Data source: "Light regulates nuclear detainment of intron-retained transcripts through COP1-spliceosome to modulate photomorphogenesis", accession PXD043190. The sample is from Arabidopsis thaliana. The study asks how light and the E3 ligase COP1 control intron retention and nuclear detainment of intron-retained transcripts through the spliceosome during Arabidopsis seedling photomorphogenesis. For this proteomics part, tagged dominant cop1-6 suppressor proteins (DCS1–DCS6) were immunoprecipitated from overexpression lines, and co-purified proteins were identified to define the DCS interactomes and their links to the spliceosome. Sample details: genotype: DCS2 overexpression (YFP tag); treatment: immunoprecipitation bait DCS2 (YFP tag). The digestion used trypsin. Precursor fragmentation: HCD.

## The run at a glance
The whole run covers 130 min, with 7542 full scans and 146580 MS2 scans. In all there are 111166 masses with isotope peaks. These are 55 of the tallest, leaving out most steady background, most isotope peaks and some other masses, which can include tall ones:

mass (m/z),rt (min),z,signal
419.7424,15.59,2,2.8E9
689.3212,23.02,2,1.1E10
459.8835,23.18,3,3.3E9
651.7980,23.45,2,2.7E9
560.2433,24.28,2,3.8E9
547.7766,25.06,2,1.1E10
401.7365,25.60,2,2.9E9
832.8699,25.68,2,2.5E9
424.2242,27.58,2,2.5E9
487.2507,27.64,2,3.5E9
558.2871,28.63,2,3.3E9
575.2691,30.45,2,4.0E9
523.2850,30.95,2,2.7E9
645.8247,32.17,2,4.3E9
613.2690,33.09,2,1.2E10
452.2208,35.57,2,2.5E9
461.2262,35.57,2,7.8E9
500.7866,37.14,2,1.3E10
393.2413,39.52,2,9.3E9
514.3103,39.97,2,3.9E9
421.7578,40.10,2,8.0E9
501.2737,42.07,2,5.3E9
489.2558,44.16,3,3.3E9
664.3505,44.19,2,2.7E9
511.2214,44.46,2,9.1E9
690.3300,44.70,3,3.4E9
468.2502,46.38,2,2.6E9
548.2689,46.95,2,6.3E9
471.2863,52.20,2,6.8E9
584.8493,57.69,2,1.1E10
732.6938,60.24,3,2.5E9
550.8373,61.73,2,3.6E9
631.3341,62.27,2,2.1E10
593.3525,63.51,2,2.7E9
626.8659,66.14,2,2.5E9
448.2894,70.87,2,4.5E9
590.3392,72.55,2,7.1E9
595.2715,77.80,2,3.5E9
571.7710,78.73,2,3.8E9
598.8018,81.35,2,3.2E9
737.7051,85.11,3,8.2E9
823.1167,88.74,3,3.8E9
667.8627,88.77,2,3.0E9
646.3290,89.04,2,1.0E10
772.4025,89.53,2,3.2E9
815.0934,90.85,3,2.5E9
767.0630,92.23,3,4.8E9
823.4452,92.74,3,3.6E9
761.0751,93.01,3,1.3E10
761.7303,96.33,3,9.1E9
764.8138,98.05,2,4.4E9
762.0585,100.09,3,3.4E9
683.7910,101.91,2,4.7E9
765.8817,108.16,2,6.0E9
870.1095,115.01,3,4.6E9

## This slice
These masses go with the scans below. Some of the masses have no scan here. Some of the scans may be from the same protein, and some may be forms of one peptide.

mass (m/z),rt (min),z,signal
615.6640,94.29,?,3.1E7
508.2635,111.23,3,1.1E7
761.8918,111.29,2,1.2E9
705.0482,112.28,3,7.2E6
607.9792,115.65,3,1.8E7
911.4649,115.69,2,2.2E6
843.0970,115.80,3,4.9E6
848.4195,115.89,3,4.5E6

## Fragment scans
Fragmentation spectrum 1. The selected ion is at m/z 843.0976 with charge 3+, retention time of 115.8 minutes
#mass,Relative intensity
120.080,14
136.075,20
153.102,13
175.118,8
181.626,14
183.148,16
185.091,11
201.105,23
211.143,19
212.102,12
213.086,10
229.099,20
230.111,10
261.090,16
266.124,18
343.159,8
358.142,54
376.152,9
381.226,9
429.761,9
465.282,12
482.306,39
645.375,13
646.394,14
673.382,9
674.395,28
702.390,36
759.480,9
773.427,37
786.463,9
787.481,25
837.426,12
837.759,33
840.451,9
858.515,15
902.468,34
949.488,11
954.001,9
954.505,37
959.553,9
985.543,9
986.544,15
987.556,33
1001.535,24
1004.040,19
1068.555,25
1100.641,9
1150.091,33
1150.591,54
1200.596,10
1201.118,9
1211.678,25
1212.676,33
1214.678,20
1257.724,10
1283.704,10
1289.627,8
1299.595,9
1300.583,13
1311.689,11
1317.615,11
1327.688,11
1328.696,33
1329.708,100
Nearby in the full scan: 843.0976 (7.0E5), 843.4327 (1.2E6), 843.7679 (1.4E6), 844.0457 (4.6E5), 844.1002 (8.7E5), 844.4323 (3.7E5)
Leading candidate: QTYEVVEQFVAPLVEAGYPPLR with a sodium ion in place of a proton (+21.982 Da) (unlocalised) - uncertain, 40%
From: DEAD-box ATP-dependent RNA helicase 35 (RH35, Q9LU46), if the peptide is right
Peak assignments:
| m/z | ion |
|---|---|
| 482.306 | y4 |
| 773.427 | y7 |
| 702.390 | y6 |
| 902.468 | y8 |
| 1212.676 | y11 iso1 |
| 837.759 | parent-NH3+++ iso1 |
| 1211.678 | y11 |
| 1001.535 | y9 |
| 136.075 | imm(Y) |
| 120.080 | imm(F) |
| 645.375 | y5 |
| 465.282 | y4-NH3 |
| 212.102 | b2-H2O |
| 837.426 | parent-NH3+++ |
| 213.086 | b2-NH3 |
| 230.111 | b2 |
| 954.001 | y17++ |
| 376.152 | b3-NH3 |
| 175.118 | y1 |

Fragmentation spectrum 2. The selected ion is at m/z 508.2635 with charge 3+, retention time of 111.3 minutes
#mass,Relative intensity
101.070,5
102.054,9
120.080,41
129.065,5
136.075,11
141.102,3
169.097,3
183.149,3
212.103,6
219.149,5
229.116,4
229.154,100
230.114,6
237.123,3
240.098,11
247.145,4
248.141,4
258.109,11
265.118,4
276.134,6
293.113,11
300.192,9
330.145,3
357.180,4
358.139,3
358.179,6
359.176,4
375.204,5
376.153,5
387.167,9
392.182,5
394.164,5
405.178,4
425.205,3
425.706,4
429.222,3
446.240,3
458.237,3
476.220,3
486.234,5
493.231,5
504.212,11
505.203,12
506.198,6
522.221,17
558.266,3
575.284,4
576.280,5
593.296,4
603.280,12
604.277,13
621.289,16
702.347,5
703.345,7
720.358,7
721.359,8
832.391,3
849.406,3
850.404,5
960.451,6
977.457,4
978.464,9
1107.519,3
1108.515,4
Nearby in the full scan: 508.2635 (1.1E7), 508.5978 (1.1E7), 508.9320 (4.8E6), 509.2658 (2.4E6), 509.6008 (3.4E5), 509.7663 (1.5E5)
Leading candidate: QTYEVVEQFVAPL - secure, 99%
From: DEAD-box ATP-dependent RNA helicase 35 (RH35, Q9LU46)
Peak assignments:
| m/z | ion |
|---|---|
| 229.154 | y2 |
| 120.080 | imm(F) |
| 522.221 | b4 |
| 621.289 | b5 |
| 603.280 | b5-H2O |
| 136.075 | imm(Y) |
| 504.212 | b4-H2O |
| 240.098 | internal EQ-H2O |
| 293.113 | internal YE |
| 258.109 | internal EQ |
| 102.054 | imm(E) |
| 387.167 | internal EQF-H2O |
| 300.192 | y3 |
| 720.358 | b6 |
| 212.103 | b2-H2O |
| 230.114 | b2 |
| 276.134 | internal QF |
| 375.204 | internal QFV |
| 376.153 | b3-NH3 |
| 101.070 | a1 |
| 392.182 | internal YEV |
| 394.164 | internal TYE |
| 219.149 | internal FV-CO |
| 493.231 | internal TYEV |
| 702.347 | b6-H2O |
| 977.457 | b8 |
| 357.180 | internal VEQ |
| 247.145 | internal FV |
| 593.296 | a5 |
| 265.118 | internal TY |
| 405.178 | internal EQF |
| 248.141 | internal QF-CO |
| 446.240 | internal QFVA |
| 849.406 | b7 |
| 169.097 | internal AP |
| 141.102 | internal AP-CO |
| 237.123 | internal TY-CO |

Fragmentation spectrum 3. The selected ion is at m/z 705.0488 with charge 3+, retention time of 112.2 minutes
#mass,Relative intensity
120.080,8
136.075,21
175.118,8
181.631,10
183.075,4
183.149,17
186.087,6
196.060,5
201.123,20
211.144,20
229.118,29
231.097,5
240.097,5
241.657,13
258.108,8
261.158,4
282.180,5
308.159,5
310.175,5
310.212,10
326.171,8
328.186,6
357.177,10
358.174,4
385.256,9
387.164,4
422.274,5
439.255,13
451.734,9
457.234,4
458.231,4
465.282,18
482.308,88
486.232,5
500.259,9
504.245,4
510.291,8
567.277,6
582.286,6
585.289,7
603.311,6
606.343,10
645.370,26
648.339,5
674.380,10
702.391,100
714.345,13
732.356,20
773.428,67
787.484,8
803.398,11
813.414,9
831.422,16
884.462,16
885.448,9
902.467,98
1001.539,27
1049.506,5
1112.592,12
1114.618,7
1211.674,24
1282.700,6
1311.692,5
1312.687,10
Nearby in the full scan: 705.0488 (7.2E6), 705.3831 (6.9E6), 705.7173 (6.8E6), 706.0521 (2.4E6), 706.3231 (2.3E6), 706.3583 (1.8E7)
Leading candidate: EVVEQFVAPLVEAGYPPLR - secure, 99%
From: DEAD-box ATP-dependent RNA helicase 35 (RH35, Q9LU46)
Peak assignments:
| m/z | ion |
|---|---|
| 702.391 | y6 |
| 902.467 | b8 |
| 482.308 | y4 |
| 773.428 | y7 |
| 229.118 | b2 |
| 1001.539 | y9 |
| 645.370 | y5 |
| 1211.674 | b11 |
| 136.075 | imm(Y) |
| 211.144 | internal PL |
| 201.123 | a2 |
| 732.356 | b6 |
| 465.282 | y4-NH3 |
| 183.149 | internal PL-CO |
| 831.422 | b7 |
| 439.255 | internal PLVE |
| 241.657 | y4++ |
| 714.345 | b6-H2O |
| 1112.592 | b10 |
| 357.177 | internal VEQ |
| 310.212 | internal PLV |
| 606.343 | y11++ |
| 385.256 | y3 |
| 451.734 | y8++ |
| 813.414 | b7-H2O |
| 120.080 | imm(F) |
| 510.291 | internal PLVEA |
| 175.118 | y1 |
| 258.108 | internal EQ |
| 1114.618 | y10 |
| 585.289 | b5 |
| 1282.700 | y12 |
| 328.186 | b3 |
| 567.277 | b5-H2O |
| 240.097 | internal EQ-H2O |
| 282.180 | internal APL |
| 310.175 | b3-H2O |
| 504.245 | internal VEQF |
| 358.174 | internal YPP |
| 457.234 | b4 |

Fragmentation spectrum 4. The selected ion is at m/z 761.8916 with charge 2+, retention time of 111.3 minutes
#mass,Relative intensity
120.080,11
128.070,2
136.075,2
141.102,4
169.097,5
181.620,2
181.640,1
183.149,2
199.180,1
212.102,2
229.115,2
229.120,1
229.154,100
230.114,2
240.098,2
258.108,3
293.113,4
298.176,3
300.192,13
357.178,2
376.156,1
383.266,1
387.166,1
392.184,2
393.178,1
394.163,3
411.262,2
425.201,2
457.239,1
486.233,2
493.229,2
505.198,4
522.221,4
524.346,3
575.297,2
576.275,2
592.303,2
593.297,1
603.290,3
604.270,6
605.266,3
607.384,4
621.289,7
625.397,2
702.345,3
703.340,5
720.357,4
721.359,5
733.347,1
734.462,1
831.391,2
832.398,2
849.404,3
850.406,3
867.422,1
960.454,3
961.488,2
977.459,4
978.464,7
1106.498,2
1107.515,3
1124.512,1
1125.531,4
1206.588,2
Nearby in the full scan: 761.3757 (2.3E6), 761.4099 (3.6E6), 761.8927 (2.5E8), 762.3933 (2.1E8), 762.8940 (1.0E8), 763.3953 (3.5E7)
Same neutral mass as scan 2, in a different charge state and at about the same time. The peaks in common include scan 2's b2, b4, b5, b6, b7, b8, y2 and y3.
Leading candidate: QTYEVVEQFVAPL - secure, 99%
From: DEAD-box ATP-dependent RNA helicase 35 (RH35, Q9LU46)
Peak assignments:
| m/z | ion |
|---|---|
| 229.154 | y2 |
| 300.192 | y3 |
| 120.080 | imm(F) |
| 621.289 | b5 |
| 169.097 | internal AP |
| 505.198 | b4-NH3 |
| 522.221 | b4 |
| 293.113 | internal YE |
| 720.357 | b6 |
| 977.459 | b8 |
| 141.102 | internal AP-CO |
| 258.108 | internal EQ |
| 849.404 | b7 |
| 394.163 | internal TYE |
| 702.345 | b6-H2O |
| 493.229 | internal TYEV |
| 357.178 | internal VEQ |
| 240.098 | internal EQ-H2O |
| 212.102 | b2-H2O |
| 230.114 | b2 |
| 136.075 | imm(Y) |
| 831.391 | b7-H2O |
| 392.184 | internal YEV |
| 393.178 | b3 |
| 593.297 | a5 |
| 229.120 | internal EV |

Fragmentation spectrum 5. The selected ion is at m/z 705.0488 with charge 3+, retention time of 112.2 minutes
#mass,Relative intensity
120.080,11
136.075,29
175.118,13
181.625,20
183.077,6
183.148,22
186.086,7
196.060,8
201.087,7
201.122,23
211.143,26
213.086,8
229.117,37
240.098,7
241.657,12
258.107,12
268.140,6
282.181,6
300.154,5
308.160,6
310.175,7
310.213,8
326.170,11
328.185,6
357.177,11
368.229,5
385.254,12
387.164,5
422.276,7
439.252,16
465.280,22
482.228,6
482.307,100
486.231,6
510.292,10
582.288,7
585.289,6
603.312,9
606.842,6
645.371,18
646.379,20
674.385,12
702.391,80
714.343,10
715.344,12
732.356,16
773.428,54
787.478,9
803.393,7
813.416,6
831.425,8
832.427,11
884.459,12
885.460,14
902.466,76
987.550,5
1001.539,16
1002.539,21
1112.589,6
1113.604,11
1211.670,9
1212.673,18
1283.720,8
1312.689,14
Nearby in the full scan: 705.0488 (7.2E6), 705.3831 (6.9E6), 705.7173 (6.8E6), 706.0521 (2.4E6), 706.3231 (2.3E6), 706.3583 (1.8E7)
The same precursor as scan 3 and at about the same time. The peaks in common include scan 3's y1, y3, y4, y4++, y5, y6, y7 and y9.
Leading candidate: EVVEQFVAPLVEAGYPPLR - secure, 99%
From: DEAD-box ATP-dependent RNA helicase 35 (RH35, Q9LU46)
Peak assignments:
| m/z | ion |
|---|---|
| 482.307 | y4 |
| 702.391 | y6 |
| 902.466 | b8 |
| 773.428 | y7 |
| 229.117 | b2 |
| 136.075 | imm(Y) |
| 211.143 | internal PL |
| 201.122 | a2 |
| 465.280 | y4-NH3 |
| 183.148 | internal PL-CO |
| 645.371 | y5 |
| 1001.539 | y9 |
| 732.356 | b6 |
| 439.252 | internal PLVE |
| 175.118 | y1 |
| 385.254 | y3 |
| 241.657 | y4++ |
| 258.107 | internal EQ |
| 120.080 | imm(F) |
| 357.177 | internal VEQ |
| 714.343 | b6-H2O |
| 510.292 | internal PLVEA |
| 1211.670 | b11 |
| 310.213 | internal PLV |
| 831.425 | b7 |
| 310.175 | b3-H2O |
| 240.098 | internal EQ-H2O |
| 201.087 | internal EA |
| 328.185 | b3 |
| 585.289 | b5 |
| 813.416 | b7-H2O |
| 282.181 | internal APL |
| 1112.589 | b10 |
| 183.077 | internal EA-H2O |
| 300.154 | internal VEA |
| 368.229 | y3-NH3 |

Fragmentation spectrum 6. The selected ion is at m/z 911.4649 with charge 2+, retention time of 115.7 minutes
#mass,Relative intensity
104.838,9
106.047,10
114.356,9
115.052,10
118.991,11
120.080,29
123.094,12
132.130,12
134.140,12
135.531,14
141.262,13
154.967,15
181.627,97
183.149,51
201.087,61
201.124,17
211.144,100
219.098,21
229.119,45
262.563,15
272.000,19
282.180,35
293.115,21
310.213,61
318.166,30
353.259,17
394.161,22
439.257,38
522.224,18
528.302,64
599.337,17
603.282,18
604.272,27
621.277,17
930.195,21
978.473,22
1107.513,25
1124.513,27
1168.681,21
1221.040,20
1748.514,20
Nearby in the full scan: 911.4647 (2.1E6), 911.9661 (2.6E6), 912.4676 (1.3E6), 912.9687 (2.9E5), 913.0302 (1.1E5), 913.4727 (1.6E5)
Compared with scan 2, this peptide measures about 299.15 Da heavier. The peaks in common include scan 2's b4 and b5. Moved by the same mass: scan 2's y2 to 528.302 (y5 here), y3 to 599.337 (y6 here).
Leading candidate: QTYEVVEQFVAPLVEA - probable, 90%
From: DEAD-box ATP-dependent RNA helicase 35 (RH35, Q9LU46)
Peak assignments:
| m/z | ion |
|---|---|
| 528.302 | y5 |
| 310.213 | internal PLV |
| 201.087 | y2-H2O |
| 439.257 | internal PLVE |
| 282.180 | internal APL |
| 318.166 | y3 |
| 120.080 | imm(F) |
| 604.272 | b5-NH3 |
| 1124.513 | b9 |
| 1107.513 | b9-NH3 |
| 394.161 | internal TYE |
| 219.098 | y2 |
| 603.282 | b5-H2O |
| 522.224 | b4 |
| 621.277 | b5 |
| 599.337 | y6 |

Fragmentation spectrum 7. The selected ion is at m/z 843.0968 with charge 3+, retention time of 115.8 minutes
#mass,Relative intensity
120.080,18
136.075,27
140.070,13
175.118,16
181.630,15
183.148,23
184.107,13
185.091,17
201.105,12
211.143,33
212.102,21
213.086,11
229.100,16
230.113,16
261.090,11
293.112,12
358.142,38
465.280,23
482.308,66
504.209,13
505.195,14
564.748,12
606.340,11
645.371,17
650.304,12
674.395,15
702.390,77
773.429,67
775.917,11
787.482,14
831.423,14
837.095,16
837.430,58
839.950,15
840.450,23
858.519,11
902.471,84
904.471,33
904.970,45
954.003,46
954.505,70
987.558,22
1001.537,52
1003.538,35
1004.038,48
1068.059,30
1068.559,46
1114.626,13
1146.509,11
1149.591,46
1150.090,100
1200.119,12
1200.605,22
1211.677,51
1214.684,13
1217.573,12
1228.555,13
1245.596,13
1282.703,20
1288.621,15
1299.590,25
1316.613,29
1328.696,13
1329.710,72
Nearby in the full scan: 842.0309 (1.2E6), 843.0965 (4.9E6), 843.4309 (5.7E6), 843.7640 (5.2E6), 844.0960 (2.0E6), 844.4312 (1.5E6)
Leading candidate: no confident match

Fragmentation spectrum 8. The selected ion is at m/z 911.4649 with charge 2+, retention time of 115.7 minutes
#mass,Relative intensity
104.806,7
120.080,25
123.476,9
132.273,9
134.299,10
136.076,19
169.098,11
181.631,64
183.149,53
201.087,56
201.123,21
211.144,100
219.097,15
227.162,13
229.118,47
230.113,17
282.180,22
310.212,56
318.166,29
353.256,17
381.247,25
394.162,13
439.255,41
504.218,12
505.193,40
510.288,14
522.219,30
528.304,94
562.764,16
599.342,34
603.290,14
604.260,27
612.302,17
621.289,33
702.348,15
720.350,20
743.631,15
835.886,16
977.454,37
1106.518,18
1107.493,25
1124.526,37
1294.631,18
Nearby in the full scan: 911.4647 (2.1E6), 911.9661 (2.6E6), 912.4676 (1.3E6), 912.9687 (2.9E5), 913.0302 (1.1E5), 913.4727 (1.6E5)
Same precursor as scan 6 and at about the same time. Recurring here: scan 6's b4, b5, b9, y2, y3, y5 and y6.
Leading candidate: QTYEVVEQFVAPLVEA - secure, 99%
From: DEAD-box ATP-dependent RNA helicase 35 (RH35, Q9LU46)
Peak assignments:
| m/z | ion |
|---|---|
| 211.144 | internal PL |
| 528.304 | y5 |
| 310.212 | internal PLV |
| 201.087 | y2-H2O |
| 183.149 | internal PL-CO |
| 229.118 | internal EV |
| 439.255 | internal PLVE |
| 505.193 | b4-NH3 |
| 977.454 | b8 |
| 1124.526 | b9 |
| 599.342 | y6 |
| 621.289 | b5 |
| 522.219 | b4 |
| 318.166 | y3 |
| 604.260 | b5-NH3 |
| 381.247 | internal VAPL |
| 120.080 | imm(F) |
| 1107.493 | b9-NH3 |
| 282.180 | internal APL |
| 201.123 | internal EV-CO |
| 720.350 | b6 |
| 136.076 | imm(Y) |
| 1294.631 | b11 |
| 1106.518 | b9-H2O |
| 230.113 | b2 |
| 219.097 | y2 |
| 702.348 | b6-H2O |
| 510.288 | y5-H2O |
| 394.162 | internal TYE |
| 169.098 | internal AP |

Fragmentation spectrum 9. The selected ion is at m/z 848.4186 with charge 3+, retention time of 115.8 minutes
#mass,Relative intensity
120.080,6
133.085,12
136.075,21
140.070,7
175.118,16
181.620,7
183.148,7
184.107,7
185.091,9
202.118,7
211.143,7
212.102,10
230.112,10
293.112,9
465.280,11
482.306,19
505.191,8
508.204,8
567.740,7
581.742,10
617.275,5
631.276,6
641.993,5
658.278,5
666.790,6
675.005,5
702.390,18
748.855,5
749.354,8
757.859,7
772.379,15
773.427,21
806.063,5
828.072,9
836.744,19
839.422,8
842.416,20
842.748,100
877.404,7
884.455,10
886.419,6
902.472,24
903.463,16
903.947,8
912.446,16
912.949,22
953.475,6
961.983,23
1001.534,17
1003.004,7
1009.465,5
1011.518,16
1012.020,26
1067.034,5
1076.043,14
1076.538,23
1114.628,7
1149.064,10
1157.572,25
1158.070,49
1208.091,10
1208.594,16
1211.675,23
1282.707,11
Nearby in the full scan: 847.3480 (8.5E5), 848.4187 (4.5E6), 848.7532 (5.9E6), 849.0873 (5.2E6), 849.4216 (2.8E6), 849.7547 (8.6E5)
Against scan 3, this peptide measures about 430.11 Da heavier. Recurring here: scan 3's y1, y4, y6, y7, y9, y10 and y12.
Leading candidate: QTYEVVEQFVAPLVEAGYPPLR and a calcium ion in place of two protons (+37.947 Da), position not fixed by the fragments - probable, 90%
From: DEAD-box ATP-dependent RNA helicase 35 (RH35, Q9LU46)
Peak assignments:
| m/z | ion |
|---|---|
| 842.748 | parent-NH3+++ |
| 1158.070 | y20++ iso1 |
| 1012.020 | y18++ iso1 |
| 1157.572 | y20++ |
| 902.472 | y8 |
| 1076.538 | y19++ iso1 |
| 1211.675 | y11 |
| 961.983 | y17++ |
| 912.949 | y16++ iso1 |
| 773.427 | y7 |
| 136.075 | imm(Y) |
| 842.416 | parent-H2O+++ |
| 482.306 | y4 |
| 702.390 | y6 |
| 1001.534 | y9 |
| 912.446 | y16++ |
| 175.118 | y1 |
| 1208.594 | y21++ iso1 |
| 1011.518 | y18++ |
| 1076.043 | y19++ |
| 1282.707 | y12 |
| 465.280 | y4-NH3 |
| 1149.064 | y20-NH3++ |
| 230.112 | b2 |
| 212.102 | b2-H2O |
| 1208.091 | y21++ |
| 884.455 | y8-H2O |
| 293.112 | internal YE |
| 903.947 | y16-NH3++ |
| 505.191 | b4-NH3 |
| 211.143 | internal PL |
| 1114.628 | y10 |
| 183.148 | internal PL-CO |
| 1003.004 | y18-NH3++ |
| 202.118 | a2 |
| 120.080 | imm(F) |
| 953.475 | y17-NH3++ |
| 1067.034 | y19-H2O++ |

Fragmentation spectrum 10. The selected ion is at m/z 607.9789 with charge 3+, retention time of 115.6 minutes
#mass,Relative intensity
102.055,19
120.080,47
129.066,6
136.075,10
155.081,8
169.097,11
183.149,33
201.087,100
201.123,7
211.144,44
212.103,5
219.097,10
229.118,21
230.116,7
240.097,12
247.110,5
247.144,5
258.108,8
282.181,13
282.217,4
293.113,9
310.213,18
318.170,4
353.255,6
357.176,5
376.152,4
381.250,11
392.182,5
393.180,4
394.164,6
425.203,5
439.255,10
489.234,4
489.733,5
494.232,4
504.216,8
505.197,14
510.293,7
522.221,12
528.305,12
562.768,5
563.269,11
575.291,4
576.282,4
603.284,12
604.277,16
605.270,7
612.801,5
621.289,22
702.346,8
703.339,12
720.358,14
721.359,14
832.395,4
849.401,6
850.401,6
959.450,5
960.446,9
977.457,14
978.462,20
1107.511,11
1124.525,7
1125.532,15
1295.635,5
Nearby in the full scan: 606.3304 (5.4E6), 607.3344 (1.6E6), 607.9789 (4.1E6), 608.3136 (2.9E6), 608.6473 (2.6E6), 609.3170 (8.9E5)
Same neutral mass as scan 6, at another charge and at about the same time. Shared peaks include that scan's b4, b5, b9, y2, y3 and y5.
Leading candidate: QTYEVVEQFVAPLVEA - secure, 99%
From: DEAD-box ATP-dependent RNA helicase 35 (RH35, Q9LU46)
Peak assignments:
| m/z | ion |
|---|---|
| 201.087 | y2-H2O |
| 120.080 | imm(F) |
| 211.144 | internal PL |
| 183.149 | internal PL-CO |
| 621.289 | b5 |
| 229.118 | internal EV |
| 102.055 | imm(E) |
| 310.213 | internal PLV |
| 505.197 | b4-NH3 |
| 977.457 | b8 |
| 720.358 | b6 |
| 282.181 | internal APL |
| 703.339 | b6-NH3 |
| 522.221 | b4 |
| 603.284 | b5-H2O |
| 240.097 | internal EQ-H2O |
| 528.305 | y5 |
| 169.097 | internal AP |
| 381.250 | internal VAPL |
| 1107.511 | b9-NH3 |
| 439.255 | internal PLVE |
| 136.075 | imm(Y) |
| 219.097 | y2 |
| 293.113 | internal YE |
| 960.446 | b8-NH3 |
| 258.108 | internal EQ |
| 702.346 | b6-H2O |
| 504.216 | b4-H2O |
| 510.293 | y5-H2O |
| 1124.525 | b9 |
| 230.116 | b2 |
| 201.123 | internal EV-CO |
| 850.401 | b7 iso1 |
| 849.401 | b7 |
| 394.164 | internal TYE |
| 959.450 | b8-H2O |
| 357.176 | internal VEQ |
| 392.182 | internal YEV |
| 212.103 | b2-H2O |
| 247.144 | internal FV |
| 376.152 | b3-NH3 |
| 393.180 | b3 |
| 318.170 | y3 |

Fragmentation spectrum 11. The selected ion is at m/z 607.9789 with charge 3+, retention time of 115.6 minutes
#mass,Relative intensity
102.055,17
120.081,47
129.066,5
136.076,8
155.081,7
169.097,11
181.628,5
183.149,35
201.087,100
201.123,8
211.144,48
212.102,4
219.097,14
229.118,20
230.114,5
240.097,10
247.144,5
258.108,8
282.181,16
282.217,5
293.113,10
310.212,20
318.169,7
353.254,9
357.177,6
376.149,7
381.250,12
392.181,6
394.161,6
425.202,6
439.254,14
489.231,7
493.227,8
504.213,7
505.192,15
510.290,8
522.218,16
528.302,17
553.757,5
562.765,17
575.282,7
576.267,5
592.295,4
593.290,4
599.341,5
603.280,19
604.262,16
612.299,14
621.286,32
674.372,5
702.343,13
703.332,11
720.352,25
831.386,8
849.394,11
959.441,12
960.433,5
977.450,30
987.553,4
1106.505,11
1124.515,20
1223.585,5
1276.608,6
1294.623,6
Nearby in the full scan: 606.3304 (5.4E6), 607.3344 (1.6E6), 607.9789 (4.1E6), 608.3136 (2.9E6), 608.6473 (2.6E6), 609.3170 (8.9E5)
The same precursor as scan 10 and at about the same time. The peaks in common include that scan's b5, b6, b7, b8, b9, y2, y3 and y5.
Leading candidate: QTYEVVEQFVAPLVEA - secure, 99%
From: DEAD-box ATP-dependent RNA helicase 35 (RH35, Q9LU46)
Peak assignments:
| m/z | ion |
|---|---|
| 201.087 | y2-H2O |
| 211.144 | internal PL |
| 120.081 | imm(F) |
| 183.149 | internal PL-CO |
| 621.286 | b5 |
| 977.450 | b8 |
| 720.352 | b6 |
| 310.212 | internal PLV |
| 229.118 | internal EV |
| 1124.515 | b9 |
| 603.280 | b5-H2O |
| 528.302 | y5 |
| 102.055 | imm(E) |
| 522.218 | b4 |
| 282.181 | internal APL |
| 604.262 | b5-NH3 |
| 505.192 | b4-NH3 |
| 439.254 | internal PLVE |
| 219.097 | y2 |
| 702.343 | b6-H2O |
| 959.441 | b8-H2O |
| 381.250 | internal VAPL |
| 703.332 | b6-NH3 |
| 849.394 | b7 |
| 169.097 | internal AP |
| 1106.505 | b9-H2O |
| 293.113 | internal YE |
| 240.097 | internal EQ-H2O |
| 831.386 | b7-H2O |
| 136.076 | imm(Y) |
| 510.290 | y5-H2O |
| 258.108 | internal EQ |
| 493.227 | internal TYEV |
| 201.123 | internal EV-CO |
| 504.213 | b4-H2O |
| 376.149 | b3-NH3 |
| 318.169 | y3 |
| 1294.623 | b11 |
| 357.177 | internal VEQ |
| 1276.608 | b11-H2O |
| 394.161 | internal TYE |
| 392.181 | internal YEV |
| 230.114 | b2 |
| 247.144 | internal FV |
| 599.341 | y6 |
| 1223.585 | b10 |
| 960.433 | b8-NH3 |
| 593.290 | a5 |
| 212.102 | b2-H2O |

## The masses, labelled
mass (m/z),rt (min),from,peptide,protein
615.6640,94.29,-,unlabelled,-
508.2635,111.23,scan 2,QTYEVVEQFVAPL,RH35
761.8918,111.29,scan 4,QTYEVVEQFVAPL,RH35
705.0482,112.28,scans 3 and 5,EVVEQFVAPLVEAGYPPLR,RH35
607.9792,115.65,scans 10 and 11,QTYEVVEQFVAPLVEA,RH35
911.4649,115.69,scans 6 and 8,QTYEVVEQFVAPLVEA,RH35
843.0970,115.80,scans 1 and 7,"QTYEVVEQFVAPLVEAGYPPLR, carrying a sodium ion in place of a proton (+21.982 Da) at an undetermined site (only a guess)","RH35, if the peptide is right"
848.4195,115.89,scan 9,QTYEVVEQFVAPLVEAGYPPLR with a calcium ion in place of two protons (+37.947 Da) (unlocalised),RH35

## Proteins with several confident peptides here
- Scans 2, 3, 4, 5, 6, 8, 9, 10 and 11: 4 peptides of DEAD-box ATP-dependent RNA helicase 35 (RH35, Q9LU46). These scans cover residues 237-258 of its 591 residues. Scan 1 may belong here too.